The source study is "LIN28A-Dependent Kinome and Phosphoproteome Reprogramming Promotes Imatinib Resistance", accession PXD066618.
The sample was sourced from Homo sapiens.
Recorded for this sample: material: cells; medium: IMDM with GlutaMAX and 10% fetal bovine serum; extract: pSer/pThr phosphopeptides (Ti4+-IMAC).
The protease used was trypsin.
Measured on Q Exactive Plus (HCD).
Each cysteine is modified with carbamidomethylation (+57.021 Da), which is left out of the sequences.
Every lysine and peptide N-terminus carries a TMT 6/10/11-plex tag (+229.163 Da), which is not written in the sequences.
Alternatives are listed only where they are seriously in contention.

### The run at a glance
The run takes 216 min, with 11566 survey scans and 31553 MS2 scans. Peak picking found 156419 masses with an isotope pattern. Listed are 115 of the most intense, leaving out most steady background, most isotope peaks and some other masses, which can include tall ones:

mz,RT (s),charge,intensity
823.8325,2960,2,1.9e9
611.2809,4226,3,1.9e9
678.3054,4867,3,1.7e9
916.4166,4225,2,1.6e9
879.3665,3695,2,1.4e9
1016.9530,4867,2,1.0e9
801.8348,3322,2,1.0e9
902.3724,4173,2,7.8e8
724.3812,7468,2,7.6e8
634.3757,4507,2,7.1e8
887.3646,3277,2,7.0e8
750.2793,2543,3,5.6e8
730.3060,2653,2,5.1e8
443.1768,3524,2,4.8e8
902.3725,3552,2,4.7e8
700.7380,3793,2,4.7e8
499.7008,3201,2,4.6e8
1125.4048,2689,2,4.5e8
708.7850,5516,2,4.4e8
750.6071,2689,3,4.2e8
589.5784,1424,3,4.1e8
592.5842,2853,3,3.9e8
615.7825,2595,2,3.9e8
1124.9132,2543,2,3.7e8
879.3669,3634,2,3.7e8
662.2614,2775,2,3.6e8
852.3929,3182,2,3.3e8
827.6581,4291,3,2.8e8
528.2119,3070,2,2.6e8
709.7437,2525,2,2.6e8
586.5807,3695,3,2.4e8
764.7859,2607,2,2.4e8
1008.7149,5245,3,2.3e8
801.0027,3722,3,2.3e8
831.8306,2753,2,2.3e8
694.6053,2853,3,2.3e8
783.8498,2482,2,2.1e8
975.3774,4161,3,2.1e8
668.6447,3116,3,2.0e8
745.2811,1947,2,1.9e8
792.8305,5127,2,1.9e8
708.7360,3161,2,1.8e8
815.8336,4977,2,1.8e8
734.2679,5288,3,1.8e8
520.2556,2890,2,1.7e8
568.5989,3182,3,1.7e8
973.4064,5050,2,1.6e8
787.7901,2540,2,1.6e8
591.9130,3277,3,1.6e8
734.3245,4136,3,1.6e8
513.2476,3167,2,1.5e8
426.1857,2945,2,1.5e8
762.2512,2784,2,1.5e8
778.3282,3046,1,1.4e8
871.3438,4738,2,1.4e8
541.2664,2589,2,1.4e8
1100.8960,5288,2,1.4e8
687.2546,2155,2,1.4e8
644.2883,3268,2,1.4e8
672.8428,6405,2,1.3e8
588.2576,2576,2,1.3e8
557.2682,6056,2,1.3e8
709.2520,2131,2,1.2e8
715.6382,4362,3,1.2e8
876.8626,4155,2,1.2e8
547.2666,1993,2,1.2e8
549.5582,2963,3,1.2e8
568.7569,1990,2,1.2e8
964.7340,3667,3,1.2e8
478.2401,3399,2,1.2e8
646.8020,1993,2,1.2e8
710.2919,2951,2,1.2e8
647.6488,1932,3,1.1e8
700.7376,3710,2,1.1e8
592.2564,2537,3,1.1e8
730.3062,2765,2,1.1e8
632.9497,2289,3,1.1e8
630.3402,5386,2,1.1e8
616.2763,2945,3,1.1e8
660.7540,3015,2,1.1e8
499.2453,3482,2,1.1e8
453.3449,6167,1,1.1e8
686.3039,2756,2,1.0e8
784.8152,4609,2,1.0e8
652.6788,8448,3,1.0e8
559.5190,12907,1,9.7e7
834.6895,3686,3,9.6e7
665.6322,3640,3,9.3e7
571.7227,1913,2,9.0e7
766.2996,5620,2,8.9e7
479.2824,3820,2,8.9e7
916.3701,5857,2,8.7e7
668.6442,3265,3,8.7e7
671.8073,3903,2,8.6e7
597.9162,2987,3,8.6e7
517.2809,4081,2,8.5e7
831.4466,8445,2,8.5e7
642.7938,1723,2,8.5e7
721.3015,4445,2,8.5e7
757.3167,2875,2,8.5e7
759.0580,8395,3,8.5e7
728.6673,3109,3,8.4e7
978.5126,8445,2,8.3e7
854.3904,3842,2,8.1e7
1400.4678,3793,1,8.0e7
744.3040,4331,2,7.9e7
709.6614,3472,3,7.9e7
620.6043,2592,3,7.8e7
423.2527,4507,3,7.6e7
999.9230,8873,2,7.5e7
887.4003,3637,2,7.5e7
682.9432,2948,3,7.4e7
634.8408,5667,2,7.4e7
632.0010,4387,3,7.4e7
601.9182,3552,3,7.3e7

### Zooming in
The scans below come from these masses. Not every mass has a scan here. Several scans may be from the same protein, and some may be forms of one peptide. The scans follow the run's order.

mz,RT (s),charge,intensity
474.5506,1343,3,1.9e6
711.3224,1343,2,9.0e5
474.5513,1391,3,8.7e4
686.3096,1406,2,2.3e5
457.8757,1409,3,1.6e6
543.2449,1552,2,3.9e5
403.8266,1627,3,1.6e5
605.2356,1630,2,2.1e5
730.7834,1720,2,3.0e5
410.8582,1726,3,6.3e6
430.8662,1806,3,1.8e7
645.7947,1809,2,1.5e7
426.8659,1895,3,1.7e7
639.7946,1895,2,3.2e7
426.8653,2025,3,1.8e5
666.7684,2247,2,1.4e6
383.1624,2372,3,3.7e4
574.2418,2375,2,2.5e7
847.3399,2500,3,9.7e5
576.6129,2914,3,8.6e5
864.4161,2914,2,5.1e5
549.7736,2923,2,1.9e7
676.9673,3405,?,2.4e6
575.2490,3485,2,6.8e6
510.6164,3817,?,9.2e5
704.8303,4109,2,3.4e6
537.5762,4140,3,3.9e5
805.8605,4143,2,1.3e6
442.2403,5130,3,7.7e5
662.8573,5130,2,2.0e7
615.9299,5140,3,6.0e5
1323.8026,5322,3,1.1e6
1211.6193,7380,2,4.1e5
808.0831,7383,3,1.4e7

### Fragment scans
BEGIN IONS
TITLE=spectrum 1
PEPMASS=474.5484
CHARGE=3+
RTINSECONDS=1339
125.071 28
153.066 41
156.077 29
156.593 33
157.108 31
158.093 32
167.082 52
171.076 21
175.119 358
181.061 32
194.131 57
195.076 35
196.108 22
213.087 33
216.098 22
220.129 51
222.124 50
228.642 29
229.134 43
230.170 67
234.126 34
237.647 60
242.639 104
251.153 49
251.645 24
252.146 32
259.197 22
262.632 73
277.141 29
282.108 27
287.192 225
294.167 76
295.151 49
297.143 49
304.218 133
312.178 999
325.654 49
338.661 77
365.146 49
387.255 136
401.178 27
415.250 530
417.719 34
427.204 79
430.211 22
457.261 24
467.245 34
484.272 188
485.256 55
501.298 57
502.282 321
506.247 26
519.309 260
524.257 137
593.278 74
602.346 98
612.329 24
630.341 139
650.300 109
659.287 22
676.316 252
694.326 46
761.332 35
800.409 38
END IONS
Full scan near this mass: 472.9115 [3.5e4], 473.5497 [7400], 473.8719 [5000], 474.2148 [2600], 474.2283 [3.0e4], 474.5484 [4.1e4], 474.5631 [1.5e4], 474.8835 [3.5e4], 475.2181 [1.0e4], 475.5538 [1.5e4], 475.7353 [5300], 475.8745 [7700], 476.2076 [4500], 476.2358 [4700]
Peptide: GQSQTS[Phospho]PDHR
Estimated probability: 99%
Marked peaks: 312.178 -> y2, 415.250 -> b2, 175.119 -> y1, 502.282 -> b3, 287.192 -> b1, 484.272 -> b3-H2O, 630.341 -> b4, 524.257 -> y4, 387.255 -> a2, 602.346 -> a4, 427.204 -> y3, 294.167 -> y2-H2O, 593.278 -> y5-H3PO4, 262.632 -> y4(2+), 230.170 -> cleaved tag, 485.256 -> b3-NH3, 297.143 -> y5-H3PO4(2+), 295.151 -> y2-NH3, 694.326 -> y6-H3PO4, 800.409 -> b6-H3PO4, 156.593 -> y2(2+), 213.087 -> internal PD, 158.093 -> y1-NH3, 157.108 -> y1-H2O, 506.247 -> y4-H2O, 612.329 -> b4-H2O, 259.197 -> a1, 216.098 -> internal QS

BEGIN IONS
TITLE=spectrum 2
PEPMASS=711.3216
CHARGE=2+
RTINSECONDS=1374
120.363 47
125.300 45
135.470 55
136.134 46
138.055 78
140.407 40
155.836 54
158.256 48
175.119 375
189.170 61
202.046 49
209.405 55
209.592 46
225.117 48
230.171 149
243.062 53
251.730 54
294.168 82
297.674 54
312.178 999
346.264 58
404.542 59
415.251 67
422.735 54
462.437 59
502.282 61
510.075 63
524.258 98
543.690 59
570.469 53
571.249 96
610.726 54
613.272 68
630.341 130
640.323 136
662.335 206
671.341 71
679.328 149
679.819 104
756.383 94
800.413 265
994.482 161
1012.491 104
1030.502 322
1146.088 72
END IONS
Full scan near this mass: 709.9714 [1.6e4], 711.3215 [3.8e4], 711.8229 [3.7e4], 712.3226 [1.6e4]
The same neutral mass as scan 1, at another charge. Shared peaks include that scan's b2, b3, b4, y1, y2 and y4.
Peptide: GQSQTS[Phospho]PDHR
Estimated probability: 90%
Close rivals: GQSQT[Phospho]SPDHR, 5%
Marked peaks, assuming the first: 312.178 -> y2, 175.119 -> y1, 800.413 -> b6-H3PO4, 662.335 -> prec-H3PO4(2+), 230.171 -> cleaved tag, 630.341 -> b4, 1012.491 -> b8-H3PO4, 524.258 -> y4, 294.168 -> y2-H2O, 415.251 -> b2, 502.282 -> b3

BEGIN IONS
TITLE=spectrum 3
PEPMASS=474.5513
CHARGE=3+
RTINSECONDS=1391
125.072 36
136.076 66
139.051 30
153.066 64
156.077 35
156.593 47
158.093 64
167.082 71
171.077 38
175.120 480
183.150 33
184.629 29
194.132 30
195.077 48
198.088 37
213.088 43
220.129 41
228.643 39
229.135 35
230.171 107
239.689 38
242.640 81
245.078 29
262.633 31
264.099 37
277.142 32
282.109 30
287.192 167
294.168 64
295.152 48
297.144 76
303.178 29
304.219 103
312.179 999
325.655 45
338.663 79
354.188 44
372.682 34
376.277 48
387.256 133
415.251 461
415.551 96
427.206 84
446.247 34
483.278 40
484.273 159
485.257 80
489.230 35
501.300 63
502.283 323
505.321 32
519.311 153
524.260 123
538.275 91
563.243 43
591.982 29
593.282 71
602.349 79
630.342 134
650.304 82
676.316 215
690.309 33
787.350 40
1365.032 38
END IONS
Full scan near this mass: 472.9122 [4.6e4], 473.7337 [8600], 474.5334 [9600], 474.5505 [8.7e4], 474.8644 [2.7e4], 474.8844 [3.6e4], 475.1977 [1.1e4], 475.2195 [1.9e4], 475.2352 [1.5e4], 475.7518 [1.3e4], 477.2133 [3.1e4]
The same neutral mass as scan 2, at another charge and at about the same time. Shared peaks include scan 2's b2, b3, b4, y1, y2 and y4.
Peptide: GQSQTS[Phospho]PDHR
Estimated probability: 99%
Marked peaks: 312.179 -> y2, 175.120 -> y1, 415.251 -> b2, 502.283 -> b3, 287.192 -> b1, 484.273 -> b3-H2O, 630.342 -> b4, 387.256 -> a2, 524.260 -> y4, 230.171 -> cleaved tag, 427.206 -> y3, 485.257 -> b3-NH3, 602.349 -> a4, 297.144 -> y5-H3PO4(2+), 593.282 -> y5-H3PO4, 158.093 -> y1-NH3, 294.168 -> y2-H2O, 295.152 -> y2-NH3, 156.593 -> y2(2+), 213.088 -> internal PD, 262.633 -> y4(2+)

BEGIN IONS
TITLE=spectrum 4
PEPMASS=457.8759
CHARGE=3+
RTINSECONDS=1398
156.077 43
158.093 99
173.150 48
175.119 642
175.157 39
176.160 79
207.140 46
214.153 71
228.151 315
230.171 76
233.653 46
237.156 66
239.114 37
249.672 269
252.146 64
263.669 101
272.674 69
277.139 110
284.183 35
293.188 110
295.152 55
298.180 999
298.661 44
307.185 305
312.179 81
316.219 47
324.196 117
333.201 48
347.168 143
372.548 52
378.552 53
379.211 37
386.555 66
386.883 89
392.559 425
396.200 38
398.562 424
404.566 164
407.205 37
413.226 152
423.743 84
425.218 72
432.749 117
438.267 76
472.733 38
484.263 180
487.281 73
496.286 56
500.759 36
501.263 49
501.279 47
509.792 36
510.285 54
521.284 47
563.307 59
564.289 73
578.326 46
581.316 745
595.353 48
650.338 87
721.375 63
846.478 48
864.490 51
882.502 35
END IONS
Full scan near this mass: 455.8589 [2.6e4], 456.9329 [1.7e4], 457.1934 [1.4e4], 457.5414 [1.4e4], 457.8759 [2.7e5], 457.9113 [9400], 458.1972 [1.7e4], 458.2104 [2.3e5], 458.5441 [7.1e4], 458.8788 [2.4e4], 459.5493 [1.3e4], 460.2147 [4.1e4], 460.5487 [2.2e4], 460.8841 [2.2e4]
Peptide: S[Phospho]RAS[Phospho]PATHR
Estimated probability: 99%
Marked peaks: 581.316 -> y5, 175.119 -> y1, 228.151 -> b2-H3PO4(2+), 484.263 -> y4, 413.226 -> y3, 347.168 -> b4-H3PO4(2+), 277.139 -> b2(2+), 263.669 -> b3-H3PO4(2+), 158.093 -> y1-NH3, 650.338 -> y6-H3PO4, 312.179 -> y2, 230.171 -> cleaved tag, 564.289 -> y5-NH3, 425.218 -> prec-H3PO4(3+), 721.375 -> y7-H3PO4, 563.307 -> y5-H2O, 295.152 -> y2-NH3, 396.200 -> y3-NH3, 407.205 -> internal PATH

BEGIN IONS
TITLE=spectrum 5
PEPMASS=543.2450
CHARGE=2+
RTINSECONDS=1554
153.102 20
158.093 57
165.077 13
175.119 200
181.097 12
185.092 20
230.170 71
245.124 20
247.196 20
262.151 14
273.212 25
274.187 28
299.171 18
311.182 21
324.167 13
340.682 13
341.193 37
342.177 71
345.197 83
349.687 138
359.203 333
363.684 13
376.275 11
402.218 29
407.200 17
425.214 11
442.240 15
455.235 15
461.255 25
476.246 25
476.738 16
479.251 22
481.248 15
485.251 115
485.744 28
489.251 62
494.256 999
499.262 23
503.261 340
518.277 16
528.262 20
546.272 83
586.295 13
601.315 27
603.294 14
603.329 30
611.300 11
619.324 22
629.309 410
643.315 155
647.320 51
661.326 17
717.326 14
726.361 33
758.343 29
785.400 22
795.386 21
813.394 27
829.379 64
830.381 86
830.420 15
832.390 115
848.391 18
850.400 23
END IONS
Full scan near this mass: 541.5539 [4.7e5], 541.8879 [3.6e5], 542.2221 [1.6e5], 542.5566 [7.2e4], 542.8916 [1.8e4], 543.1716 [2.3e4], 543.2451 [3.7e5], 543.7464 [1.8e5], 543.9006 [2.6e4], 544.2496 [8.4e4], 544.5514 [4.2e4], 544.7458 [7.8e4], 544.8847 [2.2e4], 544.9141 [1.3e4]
Peptide: DGSGT[Phospho]PSR
Estimated probability: 99%
Marked peaks: 494.256 -> prec-H3PO4(2+), 629.309 -> b5-H3PO4, 359.203 -> y3, 175.119 -> y1, 643.315 -> y7-H3PO4, 546.272 -> b4, 345.197 -> b1, 230.170 -> cleaved tag, 342.177 -> y3-NH3, 489.251 -> b3, 158.093 -> y1-NH3, 341.193 -> y3-H2O, 726.361 -> b6-H3PO4, 402.218 -> b2, 813.394 -> b7-H3PO4, 461.255 -> a3, 499.262 -> y5-H3PO4, 185.092 -> internal PS, 245.124 -> y2-NH3, 528.262 -> b4-H2O, 518.277 -> a4, 442.240 -> y4-H3PO4, 262.151 -> y2, 586.295 -> y6-H3PO4

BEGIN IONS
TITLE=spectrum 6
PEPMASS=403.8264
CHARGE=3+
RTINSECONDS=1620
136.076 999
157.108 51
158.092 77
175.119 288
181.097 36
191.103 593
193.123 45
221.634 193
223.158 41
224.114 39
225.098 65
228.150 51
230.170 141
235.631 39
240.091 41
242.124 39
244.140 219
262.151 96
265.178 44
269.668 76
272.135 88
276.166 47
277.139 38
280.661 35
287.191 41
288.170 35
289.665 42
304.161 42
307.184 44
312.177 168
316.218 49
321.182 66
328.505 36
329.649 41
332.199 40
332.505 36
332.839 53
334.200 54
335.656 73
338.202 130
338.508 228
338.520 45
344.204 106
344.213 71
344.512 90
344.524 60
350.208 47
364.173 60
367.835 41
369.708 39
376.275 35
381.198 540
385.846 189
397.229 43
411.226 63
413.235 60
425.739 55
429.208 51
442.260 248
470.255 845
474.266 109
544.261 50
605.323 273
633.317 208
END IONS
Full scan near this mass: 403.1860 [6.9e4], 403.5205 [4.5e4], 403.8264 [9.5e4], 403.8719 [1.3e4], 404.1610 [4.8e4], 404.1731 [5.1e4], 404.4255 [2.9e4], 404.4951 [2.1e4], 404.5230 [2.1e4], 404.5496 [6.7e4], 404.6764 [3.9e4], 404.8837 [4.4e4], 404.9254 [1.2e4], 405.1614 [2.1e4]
Peptide: GGS[Phospho]GYHS[Phospho]R
Estimated probability: 99%
Marked peaks: 136.076 -> Y immonium, 470.255 -> b4-H3PO4, 191.103 -> y3-H3PO4(2+), 381.198 -> y3-H3PO4, 175.119 -> y1, 244.140 -> y2-H3PO4, 633.317 -> b5-H3PO4, 230.170 -> cleaved tag, 158.092 -> y1-NH3, 344.213 -> b2, 413.235 -> b3-H3PO4, 157.108 -> y1-H2O, 544.261 -> y4-H3PO4, 316.218 -> a2, 240.091 -> y3(2+), 287.191 -> b1

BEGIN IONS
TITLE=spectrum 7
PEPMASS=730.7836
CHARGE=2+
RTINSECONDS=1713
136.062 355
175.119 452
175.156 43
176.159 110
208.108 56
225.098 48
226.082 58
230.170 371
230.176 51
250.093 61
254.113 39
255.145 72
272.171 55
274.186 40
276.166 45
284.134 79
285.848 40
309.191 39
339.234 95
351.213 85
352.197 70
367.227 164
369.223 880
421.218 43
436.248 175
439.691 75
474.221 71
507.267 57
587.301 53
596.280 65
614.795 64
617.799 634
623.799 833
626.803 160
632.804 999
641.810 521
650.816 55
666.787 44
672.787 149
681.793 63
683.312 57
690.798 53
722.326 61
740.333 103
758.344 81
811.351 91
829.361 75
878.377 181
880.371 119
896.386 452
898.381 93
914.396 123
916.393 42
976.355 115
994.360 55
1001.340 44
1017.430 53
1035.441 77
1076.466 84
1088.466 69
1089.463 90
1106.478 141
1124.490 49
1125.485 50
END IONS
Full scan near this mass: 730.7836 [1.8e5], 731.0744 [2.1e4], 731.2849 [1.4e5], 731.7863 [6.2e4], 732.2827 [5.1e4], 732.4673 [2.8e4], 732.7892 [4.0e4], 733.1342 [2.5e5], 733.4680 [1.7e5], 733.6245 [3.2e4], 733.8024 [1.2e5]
Peptide: HS[Phospho]CSGSS[Phospho]PPR
Estimated probability: 85%
Close rivals: HS[Phospho]CSGS[Phospho]SPPR, 5%
Marked peaks, assuming the first: 369.223 -> y3, 175.119 -> y1, 230.170 -> cleaved tag, 436.248 -> b2-H3PO4, 367.227 -> b1, 740.333 -> b5-H3PO4, 339.234 -> a1, 351.213 -> y3-H2O, 829.361 -> y8-H3PO4, 255.145 -> y2-NH3, 352.197 -> y3-NH3, 596.280 -> b3-H3PO4, 681.793 -> prec-H3PO4(2+), 683.312 -> b4-H3PO4, 272.171 -> y2, 994.360 -> b7-H3PO4

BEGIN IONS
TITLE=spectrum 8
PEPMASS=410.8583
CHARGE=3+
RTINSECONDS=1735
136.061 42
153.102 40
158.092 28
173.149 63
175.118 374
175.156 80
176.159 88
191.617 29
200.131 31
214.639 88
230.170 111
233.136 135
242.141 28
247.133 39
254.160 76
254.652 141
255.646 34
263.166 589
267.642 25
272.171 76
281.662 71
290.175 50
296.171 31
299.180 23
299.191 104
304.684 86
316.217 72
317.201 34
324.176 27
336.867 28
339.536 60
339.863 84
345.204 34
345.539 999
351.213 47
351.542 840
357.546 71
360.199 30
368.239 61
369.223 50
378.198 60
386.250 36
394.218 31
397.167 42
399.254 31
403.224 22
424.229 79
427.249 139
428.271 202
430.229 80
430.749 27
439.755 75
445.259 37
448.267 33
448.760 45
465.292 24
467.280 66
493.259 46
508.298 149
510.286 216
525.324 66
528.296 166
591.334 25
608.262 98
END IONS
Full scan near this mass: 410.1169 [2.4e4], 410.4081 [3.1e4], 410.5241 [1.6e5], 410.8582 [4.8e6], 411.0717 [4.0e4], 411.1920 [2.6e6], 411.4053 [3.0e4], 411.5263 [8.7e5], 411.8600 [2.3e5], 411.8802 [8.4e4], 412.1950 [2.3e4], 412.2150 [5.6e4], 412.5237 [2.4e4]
Peptide: S[Phospho]QT[Phospho]PPRR
Estimated probability: 99%
Marked peaks: 263.166 -> y4(2+), 175.118 -> y1, 428.271 -> y3, 508.298 -> y4-NH3, 254.652 -> y4-NH3(2+), 427.249 -> b2-H3PO4, 230.170 -> cleaved tag, 608.262 -> b3-H3PO4, 214.639 -> y3(2+), 304.684 -> y5-H3PO4(2+), 525.324 -> y4, 378.198 -> prec-H3PO4(3+), 351.213 -> internal PPR, 397.167 -> b1, 158.092 -> y1-NH3

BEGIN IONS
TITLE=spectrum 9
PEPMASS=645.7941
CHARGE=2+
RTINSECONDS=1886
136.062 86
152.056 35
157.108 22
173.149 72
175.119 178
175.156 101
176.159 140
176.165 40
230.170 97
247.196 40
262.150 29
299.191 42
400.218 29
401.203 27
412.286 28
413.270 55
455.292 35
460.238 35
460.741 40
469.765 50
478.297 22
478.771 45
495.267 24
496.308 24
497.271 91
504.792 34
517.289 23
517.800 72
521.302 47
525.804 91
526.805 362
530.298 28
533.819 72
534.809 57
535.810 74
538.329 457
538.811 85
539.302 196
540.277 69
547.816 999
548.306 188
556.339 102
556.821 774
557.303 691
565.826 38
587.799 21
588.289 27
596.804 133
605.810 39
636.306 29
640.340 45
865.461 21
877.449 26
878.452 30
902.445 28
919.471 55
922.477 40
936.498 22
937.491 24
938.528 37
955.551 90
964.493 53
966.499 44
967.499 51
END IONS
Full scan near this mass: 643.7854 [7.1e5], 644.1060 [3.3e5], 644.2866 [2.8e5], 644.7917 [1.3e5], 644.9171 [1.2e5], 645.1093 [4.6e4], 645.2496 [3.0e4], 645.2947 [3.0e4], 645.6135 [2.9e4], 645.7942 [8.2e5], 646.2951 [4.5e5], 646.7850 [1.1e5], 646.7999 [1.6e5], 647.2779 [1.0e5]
Peptide: S[Phospho]RT[Phospho]PPTSR
Estimated probability: 95%
Marked peaks: 557.303 -> y5, 539.302 -> y5-H2O, 175.119 -> y1, 596.804 -> prec-H3PO4(2+), 230.170 -> cleaved tag, 540.277 -> y5-NH3, 640.340 -> y6-H3PO4, 455.292 -> b2-H3PO4, 262.150 -> y2, 636.306 -> b3-H3PO4, 157.108 -> y1-H2O

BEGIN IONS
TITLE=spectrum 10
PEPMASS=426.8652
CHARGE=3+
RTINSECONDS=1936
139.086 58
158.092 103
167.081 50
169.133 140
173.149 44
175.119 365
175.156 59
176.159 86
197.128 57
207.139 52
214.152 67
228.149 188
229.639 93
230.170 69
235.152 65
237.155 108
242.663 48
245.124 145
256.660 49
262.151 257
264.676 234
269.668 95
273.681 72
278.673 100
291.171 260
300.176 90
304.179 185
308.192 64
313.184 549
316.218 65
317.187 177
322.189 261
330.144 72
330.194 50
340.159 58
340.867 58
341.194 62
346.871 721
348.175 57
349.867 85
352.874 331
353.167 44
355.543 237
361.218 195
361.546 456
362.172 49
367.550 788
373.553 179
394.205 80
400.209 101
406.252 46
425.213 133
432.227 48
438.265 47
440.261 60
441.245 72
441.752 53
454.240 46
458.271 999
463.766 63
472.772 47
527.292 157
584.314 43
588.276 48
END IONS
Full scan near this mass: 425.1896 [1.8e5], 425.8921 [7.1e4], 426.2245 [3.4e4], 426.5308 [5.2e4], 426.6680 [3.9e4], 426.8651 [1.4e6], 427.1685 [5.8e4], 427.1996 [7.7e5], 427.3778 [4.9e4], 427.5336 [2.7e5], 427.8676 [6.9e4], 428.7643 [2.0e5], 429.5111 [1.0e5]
Peptide: S[Phospho]RTS[Phospho]PVSR
Estimated probability: 90%
Close rivals: SRT[Phospho]S[Phospho]PVSR, 10%
Marked peaks, assuming the first: 458.271 -> y4, 175.119 -> y1, 262.151 -> y2, 361.218 -> y3, 228.149 -> b2-H3PO4(2+), 527.292 -> y5-H3PO4, 245.124 -> y2-NH3, 158.092 -> y1-NH3, 278.673 -> b3-H3PO4(2+), 229.639 -> y4(2+), 394.205 -> prec-H3PO4(3+), 441.245 -> y4-NH3, 230.170 -> cleaved tag, 440.261 -> y4-H2O, 362.172 -> b4-H3PO4(2+)

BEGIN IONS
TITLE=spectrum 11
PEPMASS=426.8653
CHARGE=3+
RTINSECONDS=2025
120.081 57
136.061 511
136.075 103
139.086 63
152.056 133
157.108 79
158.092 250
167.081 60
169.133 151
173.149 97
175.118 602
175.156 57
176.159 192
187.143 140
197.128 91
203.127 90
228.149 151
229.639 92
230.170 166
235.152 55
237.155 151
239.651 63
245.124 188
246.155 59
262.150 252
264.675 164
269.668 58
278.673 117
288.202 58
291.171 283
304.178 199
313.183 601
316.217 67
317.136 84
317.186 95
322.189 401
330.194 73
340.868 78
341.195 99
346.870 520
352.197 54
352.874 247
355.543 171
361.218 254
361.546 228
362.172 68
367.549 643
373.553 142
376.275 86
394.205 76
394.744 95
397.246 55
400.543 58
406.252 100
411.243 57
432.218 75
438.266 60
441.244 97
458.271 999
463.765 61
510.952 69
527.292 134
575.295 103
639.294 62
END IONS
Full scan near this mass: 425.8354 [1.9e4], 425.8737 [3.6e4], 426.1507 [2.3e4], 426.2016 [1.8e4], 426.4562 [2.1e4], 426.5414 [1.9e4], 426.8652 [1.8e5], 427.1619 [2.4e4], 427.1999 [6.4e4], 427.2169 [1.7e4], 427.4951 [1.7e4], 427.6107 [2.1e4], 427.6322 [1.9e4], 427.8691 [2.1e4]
Same precursor as scan 10. The peaks in common include scan 10's y1, y2, y3, y4 and y4(2+).
Peptide: S[Phospho]RTS[Phospho]PVSR
Estimated probability: 80%
Close rivals: SRT[Phospho]S[Phospho]PVSR, 15%
Marked peaks, assuming the first: 458.271 -> y4, 175.118 -> y1, 361.218 -> y3, 262.150 -> y2, 158.092 -> y1-NH3, 245.124 -> y2-NH3, 230.170 -> cleaved tag, 228.149 -> b2-H3PO4(2+), 527.292 -> y5-H3PO4, 278.673 -> b3-H3PO4(2+), 441.244 -> y4-NH3, 229.639 -> y4(2+), 157.108 -> y1-H2O, 394.205 -> prec-H3PO4(3+), 362.172 -> b4-H3PO4(2+)

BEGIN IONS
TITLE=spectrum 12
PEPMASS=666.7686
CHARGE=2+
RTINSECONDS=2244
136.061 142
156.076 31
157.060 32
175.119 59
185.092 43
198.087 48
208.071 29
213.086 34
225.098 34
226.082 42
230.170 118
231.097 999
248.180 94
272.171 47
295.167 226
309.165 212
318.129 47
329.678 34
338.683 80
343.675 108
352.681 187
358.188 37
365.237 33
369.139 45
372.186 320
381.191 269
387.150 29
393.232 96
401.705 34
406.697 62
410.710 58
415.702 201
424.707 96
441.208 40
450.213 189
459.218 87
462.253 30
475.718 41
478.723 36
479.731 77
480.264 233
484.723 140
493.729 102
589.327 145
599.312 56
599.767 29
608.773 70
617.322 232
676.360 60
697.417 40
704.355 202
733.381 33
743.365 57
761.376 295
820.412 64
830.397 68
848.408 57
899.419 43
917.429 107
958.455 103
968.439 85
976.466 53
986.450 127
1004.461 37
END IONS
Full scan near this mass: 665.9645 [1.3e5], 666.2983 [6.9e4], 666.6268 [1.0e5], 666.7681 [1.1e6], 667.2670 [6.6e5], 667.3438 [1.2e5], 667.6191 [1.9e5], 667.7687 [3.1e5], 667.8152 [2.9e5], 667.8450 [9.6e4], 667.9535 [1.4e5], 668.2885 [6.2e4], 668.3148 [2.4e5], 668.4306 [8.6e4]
Peptide: YSHSGSS[Phospho]SPD
Estimated probability: 90%
Close rivals: YSHSGS[Phospho]SSPD, 5%
Marked peaks, assuming the first: 231.097 -> y2, 372.186 -> b5-H2O(2+), 761.376 -> b5, 381.191 -> b5(2+), 480.264 -> b2, 617.322 -> b3, 704.355 -> b4, 415.702 -> b6-H2O(2+), 589.327 -> a3, 230.170 -> cleaved tag, 917.429 -> b7-H3PO4, 393.232 -> b1, 424.707 -> b6(2+), 459.218 -> b7-H3PO4(2+), 830.397 -> b6-H2O, 820.412 -> a6, 676.360 -> a4, 848.408 -> b6, 743.365 -> b5-H2O, 599.312 -> b3-H2O, 318.129 -> y3, 185.092 -> internal SP, 1004.461 -> b8-H3PO4, 225.098 -> internal SH, 213.086 -> y2-H2O, 365.237 -> a1, 733.381 -> a5, 462.253 -> b2-H2O, 387.150 -> y4-H3PO4

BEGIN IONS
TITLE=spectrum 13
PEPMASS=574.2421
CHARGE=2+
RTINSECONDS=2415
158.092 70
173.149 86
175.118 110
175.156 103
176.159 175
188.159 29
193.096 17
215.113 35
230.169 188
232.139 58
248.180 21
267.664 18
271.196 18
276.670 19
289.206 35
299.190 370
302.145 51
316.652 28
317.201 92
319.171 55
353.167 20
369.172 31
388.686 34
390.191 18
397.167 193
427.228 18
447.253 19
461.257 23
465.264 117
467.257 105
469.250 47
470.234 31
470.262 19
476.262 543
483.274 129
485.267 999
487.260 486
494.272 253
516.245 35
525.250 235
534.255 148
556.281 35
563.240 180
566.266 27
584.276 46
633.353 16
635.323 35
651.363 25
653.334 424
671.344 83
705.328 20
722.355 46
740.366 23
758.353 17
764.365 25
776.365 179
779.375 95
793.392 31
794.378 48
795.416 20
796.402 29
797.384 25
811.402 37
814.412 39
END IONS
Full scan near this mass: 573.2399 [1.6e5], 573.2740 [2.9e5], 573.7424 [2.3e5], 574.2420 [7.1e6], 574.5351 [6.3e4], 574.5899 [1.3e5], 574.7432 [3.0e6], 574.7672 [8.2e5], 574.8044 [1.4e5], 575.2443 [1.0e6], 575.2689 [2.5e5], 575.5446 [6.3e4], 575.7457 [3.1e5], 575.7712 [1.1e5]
Peptide: S[Phospho]PS[Phospho]PASGR
Estimated probability: 99%
Marked peaks: 487.260 -> y5, 653.334 -> y7-H3PO4, 525.250 -> prec-H3PO4(2+), 397.167 -> b1, 230.169 -> cleaved tag, 563.240 -> b3-H3PO4, 175.118 -> y1, 158.092 -> y1-NH3, 232.139 -> y2, 319.171 -> y3, 302.145 -> y3-NH3, 469.250 -> y5-H2O, 215.113 -> y2-NH3, 556.281 -> y6-H3PO4, 470.234 -> y5-NH3, 369.172 -> a1

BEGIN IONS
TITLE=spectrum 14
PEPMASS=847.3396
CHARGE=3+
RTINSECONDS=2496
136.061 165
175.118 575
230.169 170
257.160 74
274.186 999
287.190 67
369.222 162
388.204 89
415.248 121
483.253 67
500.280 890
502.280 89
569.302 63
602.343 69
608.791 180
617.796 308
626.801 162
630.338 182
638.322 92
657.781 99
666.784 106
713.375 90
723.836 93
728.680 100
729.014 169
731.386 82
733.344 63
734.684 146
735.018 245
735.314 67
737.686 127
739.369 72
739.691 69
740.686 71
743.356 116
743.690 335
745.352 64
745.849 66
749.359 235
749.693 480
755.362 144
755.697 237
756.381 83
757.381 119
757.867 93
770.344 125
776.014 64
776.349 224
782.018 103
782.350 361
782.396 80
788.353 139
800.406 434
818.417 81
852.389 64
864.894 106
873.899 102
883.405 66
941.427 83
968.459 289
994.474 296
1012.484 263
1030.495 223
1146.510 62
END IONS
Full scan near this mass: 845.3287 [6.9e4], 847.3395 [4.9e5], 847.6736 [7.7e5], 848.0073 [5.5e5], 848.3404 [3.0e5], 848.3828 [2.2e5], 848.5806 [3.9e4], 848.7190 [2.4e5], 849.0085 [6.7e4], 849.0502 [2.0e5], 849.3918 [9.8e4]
Relative to scan 3, the neutral mass is about 1118.36 Da heavier. Recurring here: scan 3's b1, b2, b3, b4 and y1.
Peptide: GQSQTS[Phospho]PDHRS[Phospho]DTSS[Phospho]PEVR
Estimated probability: 65%
Close rivals: GQSQTSPDHRS[Phospho]DTS[Phospho]S[Phospho]PEVR, 10%; GQSQTSPDHRSDT[Phospho]S[Phospho]S[Phospho]PEVR, 10%; anything else, 15%
Marked peaks, assuming the first: 274.186 -> y2, 500.280 -> y4, 175.118 -> y1, 800.406 -> b6-H3PO4, 1012.484 -> b8-H3PO4, 630.338 -> b4, 230.169 -> cleaved tag, 415.248 -> b2, 757.381 -> y7-H3PO4, 666.784 -> y11-H3PO4(2+), 713.375 -> b5-H2O, 502.280 -> b3, 731.386 -> b5, 257.160 -> y2-NH3, 602.343 -> a4, 287.190 -> b1, 483.253 -> y4-NH3, 569.302 -> y5-H3PO4

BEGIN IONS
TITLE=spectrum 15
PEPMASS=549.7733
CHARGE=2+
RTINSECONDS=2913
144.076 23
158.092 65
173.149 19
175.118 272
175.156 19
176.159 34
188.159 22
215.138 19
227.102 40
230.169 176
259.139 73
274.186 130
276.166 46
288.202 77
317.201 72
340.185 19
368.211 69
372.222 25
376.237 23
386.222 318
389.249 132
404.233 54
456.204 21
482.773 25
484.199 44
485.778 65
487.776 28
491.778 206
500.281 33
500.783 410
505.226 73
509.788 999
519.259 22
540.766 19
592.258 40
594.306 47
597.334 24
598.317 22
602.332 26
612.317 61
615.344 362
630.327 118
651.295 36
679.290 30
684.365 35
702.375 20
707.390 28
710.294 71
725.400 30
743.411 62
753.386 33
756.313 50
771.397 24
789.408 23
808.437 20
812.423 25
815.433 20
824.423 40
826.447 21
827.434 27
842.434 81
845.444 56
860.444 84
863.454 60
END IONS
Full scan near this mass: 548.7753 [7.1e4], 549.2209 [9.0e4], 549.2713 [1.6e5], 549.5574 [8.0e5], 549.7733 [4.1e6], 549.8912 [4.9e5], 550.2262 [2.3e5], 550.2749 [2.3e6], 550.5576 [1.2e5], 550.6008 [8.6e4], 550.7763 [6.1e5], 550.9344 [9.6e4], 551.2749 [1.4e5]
Peptide: SS[Phospho]PELTR
Estimated probability: 98%
Marked peaks: 500.783 -> prec-H3PO4(2+), 615.344 -> y5, 386.222 -> b2-H3PO4, 175.118 -> y1, 230.169 -> cleaved tag, 389.249 -> y3, 259.139 -> y2-NH3, 317.201 -> b1, 710.294 -> b4, 158.092 -> y1-NH3, 612.317 -> b4-H3PO4, 276.166 -> y2, 484.199 -> b2, 227.102 -> internal PE, 684.365 -> y6-H3PO4, 500.281 -> y4-H2O, 725.400 -> b5-H3PO4, 372.222 -> y3-NH3, 597.334 -> y5-H2O, 598.317 -> y5-NH3, 456.204 -> a2, 826.447 -> b6-H3PO4, 340.185 -> internal PEL, 215.138 -> internal LT, 540.766 -> prec-H2O(2+)

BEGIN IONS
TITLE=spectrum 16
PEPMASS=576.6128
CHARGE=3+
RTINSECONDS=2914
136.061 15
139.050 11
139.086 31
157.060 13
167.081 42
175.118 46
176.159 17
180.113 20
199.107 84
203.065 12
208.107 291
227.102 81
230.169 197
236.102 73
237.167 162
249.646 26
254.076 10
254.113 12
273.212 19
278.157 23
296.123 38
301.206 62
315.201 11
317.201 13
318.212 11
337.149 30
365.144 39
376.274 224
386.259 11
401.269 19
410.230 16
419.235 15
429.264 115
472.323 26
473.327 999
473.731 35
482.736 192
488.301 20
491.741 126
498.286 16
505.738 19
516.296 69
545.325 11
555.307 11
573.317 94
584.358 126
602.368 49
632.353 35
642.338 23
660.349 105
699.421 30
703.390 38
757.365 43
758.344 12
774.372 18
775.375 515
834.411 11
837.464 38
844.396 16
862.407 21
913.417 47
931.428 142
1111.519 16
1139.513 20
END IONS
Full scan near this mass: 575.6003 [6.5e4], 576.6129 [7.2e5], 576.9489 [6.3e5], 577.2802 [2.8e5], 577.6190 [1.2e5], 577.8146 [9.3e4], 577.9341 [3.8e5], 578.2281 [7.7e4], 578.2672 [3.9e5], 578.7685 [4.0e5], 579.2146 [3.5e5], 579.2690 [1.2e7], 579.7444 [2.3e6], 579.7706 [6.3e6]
Peptide: AQSGSDSS[Phospho]PEPK
Estimated probability: 98%
Marked peaks: 473.327 -> y2, 775.375 -> b6, 376.274 -> y1, 230.169 -> cleaved tag, 237.167 -> y2(2+), 931.428 -> b8-H3PO4, 584.358 -> y3-H2O, 429.264 -> b2, 660.349 -> b5, 573.317 -> b4, 199.107 -> internal PE-CO, 227.102 -> internal PE, 516.296 -> b3, 301.206 -> b1, 602.368 -> y3, 757.365 -> b6-H2O, 632.353 -> a5, 699.421 -> y4, 642.338 -> b5-H2O, 862.407 -> b7, 488.301 -> a3, 273.212 -> a1, 401.269 -> a2, 498.286 -> b3-H2O, 844.396 -> b7-H2O, 758.344 -> b6-NH3, 203.065 -> internal SD, 555.307 -> b4-H2O, 834.411 -> a7, 545.325 -> a4

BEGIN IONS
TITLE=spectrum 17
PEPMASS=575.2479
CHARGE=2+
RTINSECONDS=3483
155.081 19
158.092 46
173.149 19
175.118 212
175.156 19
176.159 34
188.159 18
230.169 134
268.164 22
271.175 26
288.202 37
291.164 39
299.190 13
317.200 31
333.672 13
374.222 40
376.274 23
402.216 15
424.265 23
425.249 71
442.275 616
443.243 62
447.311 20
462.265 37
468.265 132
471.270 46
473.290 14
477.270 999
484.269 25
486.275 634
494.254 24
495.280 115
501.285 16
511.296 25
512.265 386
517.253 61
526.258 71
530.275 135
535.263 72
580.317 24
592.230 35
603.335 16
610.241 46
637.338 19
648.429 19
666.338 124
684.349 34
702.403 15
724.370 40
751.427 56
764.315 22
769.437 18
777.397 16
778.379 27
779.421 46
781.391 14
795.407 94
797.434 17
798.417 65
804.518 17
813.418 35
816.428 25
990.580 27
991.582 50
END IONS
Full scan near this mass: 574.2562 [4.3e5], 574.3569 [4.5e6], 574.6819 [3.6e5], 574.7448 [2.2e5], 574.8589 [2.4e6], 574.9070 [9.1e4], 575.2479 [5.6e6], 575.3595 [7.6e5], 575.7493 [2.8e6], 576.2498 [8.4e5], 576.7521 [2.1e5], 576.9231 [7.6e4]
Peptide: SGS[Phospho]S[Phospho]PGLR
Estimated probability: 98%
Marked peaks: 442.275 -> y4, 175.118 -> y1, 230.169 -> cleaved tag, 425.249 -> y4-NH3, 526.258 -> prec-H3PO4(2+), 443.243 -> b3-H3PO4, 158.092 -> y1-NH3, 610.241 -> b4-H3PO4, 374.222 -> b2, 288.202 -> y2, 317.200 -> b1, 271.175 -> y2-NH3, 511.296 -> y5-H3PO4, 424.265 -> y4-H2O, 268.164 -> internal PGL, 764.315 -> b6-H3PO4

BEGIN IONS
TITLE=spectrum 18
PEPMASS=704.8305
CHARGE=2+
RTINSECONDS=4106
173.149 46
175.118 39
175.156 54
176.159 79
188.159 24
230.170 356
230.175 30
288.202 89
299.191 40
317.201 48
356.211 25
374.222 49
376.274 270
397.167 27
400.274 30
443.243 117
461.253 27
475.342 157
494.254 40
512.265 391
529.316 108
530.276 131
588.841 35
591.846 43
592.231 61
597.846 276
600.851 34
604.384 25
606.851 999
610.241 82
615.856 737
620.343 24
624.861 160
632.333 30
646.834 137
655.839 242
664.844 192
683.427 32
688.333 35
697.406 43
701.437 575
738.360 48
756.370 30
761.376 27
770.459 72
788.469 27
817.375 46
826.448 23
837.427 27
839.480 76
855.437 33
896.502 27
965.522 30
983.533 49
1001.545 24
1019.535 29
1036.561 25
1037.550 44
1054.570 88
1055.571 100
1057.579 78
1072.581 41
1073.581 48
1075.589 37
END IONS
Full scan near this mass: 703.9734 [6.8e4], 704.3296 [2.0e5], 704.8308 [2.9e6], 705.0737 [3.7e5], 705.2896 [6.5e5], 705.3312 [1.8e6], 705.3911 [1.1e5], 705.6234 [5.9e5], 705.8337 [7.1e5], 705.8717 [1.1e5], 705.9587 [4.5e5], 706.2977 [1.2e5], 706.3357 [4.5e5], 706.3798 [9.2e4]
Peptide: SGS[Phospho]S[Phospho]PEVK
Estimated probability: 90%
Close rivals: S[Phospho]GSS[Phospho]PEVK, 10%
Marked peaks, assuming the first: 701.437 -> y4, 230.170 -> cleaved tag, 376.274 -> y1, 655.839 -> prec-H3PO4(2+), 475.342 -> y2, 443.243 -> b3-H3PO4, 610.241 -> b4-H3PO4, 770.459 -> y5-H3PO4, 374.222 -> b2, 317.201 -> b1, 683.427 -> y4-H2O, 356.211 -> b2-H2O, 604.384 -> y3

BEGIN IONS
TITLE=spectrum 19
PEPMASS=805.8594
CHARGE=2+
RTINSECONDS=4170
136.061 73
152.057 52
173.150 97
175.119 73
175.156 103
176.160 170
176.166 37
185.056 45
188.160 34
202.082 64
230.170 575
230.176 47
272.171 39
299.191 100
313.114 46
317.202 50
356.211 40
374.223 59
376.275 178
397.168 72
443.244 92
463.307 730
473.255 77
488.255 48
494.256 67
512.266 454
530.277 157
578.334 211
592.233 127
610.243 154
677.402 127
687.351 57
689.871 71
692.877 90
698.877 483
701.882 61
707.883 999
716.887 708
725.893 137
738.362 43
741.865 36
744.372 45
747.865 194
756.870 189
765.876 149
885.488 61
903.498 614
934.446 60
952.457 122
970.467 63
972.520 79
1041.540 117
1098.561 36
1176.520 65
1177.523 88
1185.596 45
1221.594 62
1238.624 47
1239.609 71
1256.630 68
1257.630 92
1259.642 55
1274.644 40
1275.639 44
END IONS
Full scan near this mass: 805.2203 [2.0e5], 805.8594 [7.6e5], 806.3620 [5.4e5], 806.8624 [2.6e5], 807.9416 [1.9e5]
Peptide: SGS[Phospho]S[Phospho]PEVDSK
Estimated probability: 90%
Close rivals: S[Phospho]GSS[Phospho]PEVDSK, 10%
Marked peaks, assuming the first: 463.307 -> y2, 903.498 -> y6, 230.170 -> cleaved tag, 578.334 -> y3, 756.870 -> prec-H3PO4(2+), 376.275 -> y1, 610.243 -> b4-H3PO4, 677.402 -> y4, 443.244 -> b3-H3PO4, 972.520 -> y7-H3PO4, 885.488 -> y6-H2O, 374.223 -> b2, 317.202 -> b1, 356.211 -> b2-H2O

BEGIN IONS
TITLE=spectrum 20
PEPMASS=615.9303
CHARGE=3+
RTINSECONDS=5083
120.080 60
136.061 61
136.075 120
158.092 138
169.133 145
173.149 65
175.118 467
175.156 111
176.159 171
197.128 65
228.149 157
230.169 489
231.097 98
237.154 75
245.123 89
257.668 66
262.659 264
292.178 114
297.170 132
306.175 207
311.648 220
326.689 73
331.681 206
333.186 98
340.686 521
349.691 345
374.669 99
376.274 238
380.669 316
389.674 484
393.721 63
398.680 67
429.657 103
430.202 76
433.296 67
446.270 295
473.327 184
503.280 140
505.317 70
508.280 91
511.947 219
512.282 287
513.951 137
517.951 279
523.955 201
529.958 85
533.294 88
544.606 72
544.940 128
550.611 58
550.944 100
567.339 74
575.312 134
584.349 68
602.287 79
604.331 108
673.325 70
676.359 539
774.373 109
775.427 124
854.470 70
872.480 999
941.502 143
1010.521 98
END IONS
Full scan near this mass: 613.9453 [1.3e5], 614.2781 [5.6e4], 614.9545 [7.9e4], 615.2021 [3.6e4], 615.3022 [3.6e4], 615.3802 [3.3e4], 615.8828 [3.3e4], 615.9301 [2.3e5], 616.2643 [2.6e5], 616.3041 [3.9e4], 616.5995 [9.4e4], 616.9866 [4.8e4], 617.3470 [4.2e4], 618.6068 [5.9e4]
Peptide: S[Phospho]RS[Phospho]SS[Phospho]PVTELASR
Estimated probability: 75%
Close rivals: S[Phospho]RSS[Phospho]S[Phospho]PVTELASR, 15%
Marked peaks, assuming the first: 872.480 -> y8, 676.359 -> y6, 230.169 -> cleaved tag, 175.118 -> y1, 446.270 -> y4, 311.648 -> b3-H3PO4(2+), 228.149 -> b2-H3PO4(2+), 941.502 -> y9-H3PO4, 158.092 -> y1-NH3, 575.312 -> y5, 775.427 -> y7, 333.186 -> y3, 245.123 -> y2-NH3, 854.470 -> y8-H2O

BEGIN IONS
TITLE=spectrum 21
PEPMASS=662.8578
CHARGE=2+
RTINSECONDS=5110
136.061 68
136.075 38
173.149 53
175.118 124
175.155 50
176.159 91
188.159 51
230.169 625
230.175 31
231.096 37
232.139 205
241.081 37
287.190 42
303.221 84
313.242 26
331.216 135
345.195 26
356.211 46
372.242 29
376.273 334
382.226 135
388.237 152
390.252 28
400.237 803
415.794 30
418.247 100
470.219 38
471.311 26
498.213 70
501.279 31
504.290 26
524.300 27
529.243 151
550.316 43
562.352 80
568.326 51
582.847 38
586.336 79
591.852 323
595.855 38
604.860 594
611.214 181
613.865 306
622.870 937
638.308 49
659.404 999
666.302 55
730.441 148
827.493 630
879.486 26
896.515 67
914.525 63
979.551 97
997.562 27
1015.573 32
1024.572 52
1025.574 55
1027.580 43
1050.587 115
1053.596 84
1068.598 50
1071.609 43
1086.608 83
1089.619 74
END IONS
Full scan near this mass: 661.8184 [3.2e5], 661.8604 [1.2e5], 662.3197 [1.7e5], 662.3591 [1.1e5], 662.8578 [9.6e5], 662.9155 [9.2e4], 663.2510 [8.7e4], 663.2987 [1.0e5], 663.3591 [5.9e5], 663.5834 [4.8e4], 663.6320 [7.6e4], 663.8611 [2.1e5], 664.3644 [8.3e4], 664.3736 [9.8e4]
Peptide: TS[Phospho]PAPWK
Estimated probability: 98%
Marked peaks: 659.404 -> y3, 400.237 -> b2-H3PO4, 827.493 -> y5, 230.169 -> cleaved tag, 376.273 -> y1, 613.865 -> prec-H3PO4(2+), 730.441 -> y4, 331.216 -> b1, 303.221 -> a1, 562.352 -> y2, 498.213 -> b2, 896.515 -> y6-H3PO4, 666.302 -> b4, 568.326 -> b4-H3PO4, 638.308 -> a4, 470.219 -> a2

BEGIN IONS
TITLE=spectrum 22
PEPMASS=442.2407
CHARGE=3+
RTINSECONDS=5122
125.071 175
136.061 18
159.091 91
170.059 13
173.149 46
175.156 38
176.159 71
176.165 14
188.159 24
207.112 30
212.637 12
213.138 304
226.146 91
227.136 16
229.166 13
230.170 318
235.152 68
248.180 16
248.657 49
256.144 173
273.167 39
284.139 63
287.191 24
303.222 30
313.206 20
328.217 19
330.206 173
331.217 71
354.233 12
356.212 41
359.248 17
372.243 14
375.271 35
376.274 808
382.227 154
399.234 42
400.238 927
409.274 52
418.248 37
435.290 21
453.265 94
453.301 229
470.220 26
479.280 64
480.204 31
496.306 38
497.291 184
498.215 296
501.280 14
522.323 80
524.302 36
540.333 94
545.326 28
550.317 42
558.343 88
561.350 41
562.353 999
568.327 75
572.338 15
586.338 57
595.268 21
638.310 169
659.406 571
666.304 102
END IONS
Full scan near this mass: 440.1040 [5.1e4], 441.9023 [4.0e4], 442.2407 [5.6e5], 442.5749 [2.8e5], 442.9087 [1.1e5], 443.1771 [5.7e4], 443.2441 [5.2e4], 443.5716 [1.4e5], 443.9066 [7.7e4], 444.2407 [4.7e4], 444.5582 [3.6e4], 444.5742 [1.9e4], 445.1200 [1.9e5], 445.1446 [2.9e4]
The same neutral mass as scan 21, in a different charge state and at about the same time. The peaks in common include scan 21's b1, b2, b4, y1, y2 and y3.
Peptide: TS[Phospho]PAPWK
Estimated probability: 99%
Marked peaks: 562.353 -> y2, 400.238 -> b2-H3PO4, 376.274 -> y1, 659.406 -> y3, 230.170 -> cleaved tag, 498.215 -> b2, 497.291 -> b3-H3PO4, 256.144 -> internal PW-CO, 330.206 -> y3(2+), 638.310 -> a4, 666.304 -> b4, 159.091 -> W immonium, 568.327 -> b4-H3PO4, 331.217 -> b1, 284.139 -> internal PW, 273.167 -> y2-NH3(2+), 480.204 -> b2-H2O, 303.222 -> a1, 545.326 -> y2-NH3, 470.220 -> a2, 595.268 -> b3, 359.248 -> y1-NH3

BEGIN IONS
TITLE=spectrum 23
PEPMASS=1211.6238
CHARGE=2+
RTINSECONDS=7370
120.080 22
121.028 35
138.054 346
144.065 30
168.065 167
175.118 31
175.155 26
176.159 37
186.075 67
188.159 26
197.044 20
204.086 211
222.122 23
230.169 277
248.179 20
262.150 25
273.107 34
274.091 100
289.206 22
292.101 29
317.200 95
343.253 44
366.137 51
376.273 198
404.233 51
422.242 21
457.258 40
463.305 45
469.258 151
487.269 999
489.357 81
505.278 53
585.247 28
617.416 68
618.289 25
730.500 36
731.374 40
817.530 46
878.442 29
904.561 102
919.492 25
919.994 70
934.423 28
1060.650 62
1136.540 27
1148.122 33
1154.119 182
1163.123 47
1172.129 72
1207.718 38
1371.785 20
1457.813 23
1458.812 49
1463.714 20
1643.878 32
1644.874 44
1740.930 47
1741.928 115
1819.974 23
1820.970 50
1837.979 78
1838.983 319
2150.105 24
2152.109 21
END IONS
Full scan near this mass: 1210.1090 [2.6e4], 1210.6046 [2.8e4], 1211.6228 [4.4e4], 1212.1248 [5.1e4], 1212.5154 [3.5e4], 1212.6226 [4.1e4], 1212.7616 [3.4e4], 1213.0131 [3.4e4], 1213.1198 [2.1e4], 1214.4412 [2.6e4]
Peptide: SST[Phospho]PPGESYFGVSSLQLK
Estimated probability: 98%
Marked peaks: 487.269 -> b3-H3PO4, 230.169 -> cleaved tag, 376.273 -> y1, 904.561 -> y6, 317.200 -> b1, 489.357 -> y2, 1837.979 -> y15, 617.416 -> y3, 1060.650 -> y8, 404.233 -> b2, 1820.970 -> y15-H2O M+1, 1740.930 -> y14, 817.530 -> y5, 1644.874 -> y13 M+1, 1207.718 -> y9, 730.500 -> y4, 1643.878 -> y13, 585.247 -> b3, 919.492 -> y15(2+), 1819.974 -> y15-H2O, 1457.813 -> y11, 289.206 -> a1, 120.080 -> F immonium

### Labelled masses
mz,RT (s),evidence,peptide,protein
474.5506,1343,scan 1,GQSQTS[Phospho]PDHR,SRRM2
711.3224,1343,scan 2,GQSQTS[Phospho]PDHR (site uncertain),SRRM2
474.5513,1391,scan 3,GQSQTS[Phospho]PDHR,SRRM2
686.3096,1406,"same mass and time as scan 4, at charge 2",S[Phospho]RAS[Phospho]PATHR,SRRM2
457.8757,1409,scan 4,S[Phospho]RAS[Phospho]PATHR,SRRM2
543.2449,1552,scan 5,DGSGT[Phospho]PSR,SRRM2
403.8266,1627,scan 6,GGS[Phospho]GYHS[Phospho]R,SRRM2
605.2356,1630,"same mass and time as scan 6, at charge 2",GGS[Phospho]GYHS[Phospho]R,SRRM2
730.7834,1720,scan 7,HS[Phospho]CSGSS[Phospho]PPR (site uncertain),SRRM2
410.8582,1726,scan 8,S[Phospho]QT[Phospho]PPRR,SRRM2
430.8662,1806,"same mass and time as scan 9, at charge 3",S[Phospho]RT[Phospho]PPTSR,SRRM2
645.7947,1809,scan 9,S[Phospho]RT[Phospho]PPTSR,SRRM2
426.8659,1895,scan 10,S[Phospho]RTS[Phospho]PVSR (site uncertain),SRRM2
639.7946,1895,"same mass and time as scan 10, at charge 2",S[Phospho]RTS[Phospho]PVSR (site uncertain),SRRM2
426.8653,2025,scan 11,S[Phospho]RTS[Phospho]PVSR (site uncertain),SRRM2
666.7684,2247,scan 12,YSHSGSS[Phospho]SPD (site uncertain),SRRM2
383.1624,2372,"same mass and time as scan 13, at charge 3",S[Phospho]PS[Phospho]PASGR,SRRM2
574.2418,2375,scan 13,S[Phospho]PS[Phospho]PASGR,SRRM2
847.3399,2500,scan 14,GQSQTS[Phospho]PDHRS[Phospho]DTSS[Phospho]PEVR (site uncertain),SRRM2
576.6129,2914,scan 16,AQSGSDSS[Phospho]PEPK,SRRM2
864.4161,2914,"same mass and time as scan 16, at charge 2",AQSGSDSS[Phospho]PEPK,SRRM2
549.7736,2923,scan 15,SS[Phospho]PELTR,SRRM2
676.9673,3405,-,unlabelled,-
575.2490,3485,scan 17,SGS[Phospho]S[Phospho]PGLR,SRRM2
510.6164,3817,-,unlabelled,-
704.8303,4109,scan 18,SGS[Phospho]S[Phospho]PEVK (site uncertain),SRRM2
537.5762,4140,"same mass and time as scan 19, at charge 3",SGS[Phospho]S[Phospho]PEVDSK (site uncertain),SRRM2
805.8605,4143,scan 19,SGS[Phospho]S[Phospho]PEVDSK (site uncertain),SRRM2
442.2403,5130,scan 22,TS[Phospho]PAPWK,SRRM2
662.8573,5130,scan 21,TS[Phospho]PAPWK,SRRM2
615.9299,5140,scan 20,S[Phospho]RS[Phospho]SS[Phospho]PVTELASR (site uncertain),SRRM2
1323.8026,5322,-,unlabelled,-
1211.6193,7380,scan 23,SST[Phospho]PPGESYFGVSSLQLK,SRRM2
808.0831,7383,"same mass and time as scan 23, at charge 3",SST[Phospho]PPGESYFGVSSLQLK,SRRM2

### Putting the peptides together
- Scans 1, 2, 3, 4, 5, 6, 7, 8, 9, 10, 11, 12, 13, 14, 15, 16, 17, 18, 19, 20, 21, 22 and 23: 19 peptides of Serine/arginine repetitive matrix protein 2 (SRRM2, Q9UQ35). These scans cover residues 295-302, 790-796, 889-898, 967-976, 1041-1077, 1099-1111, 1441-1456, 1579-1588, 1598-1605, 1614-1625, 1693-1699, 1816-1823, 1842-1849, 1856-1862, 1866-1874 and 1890-1897 of its 2752 residues.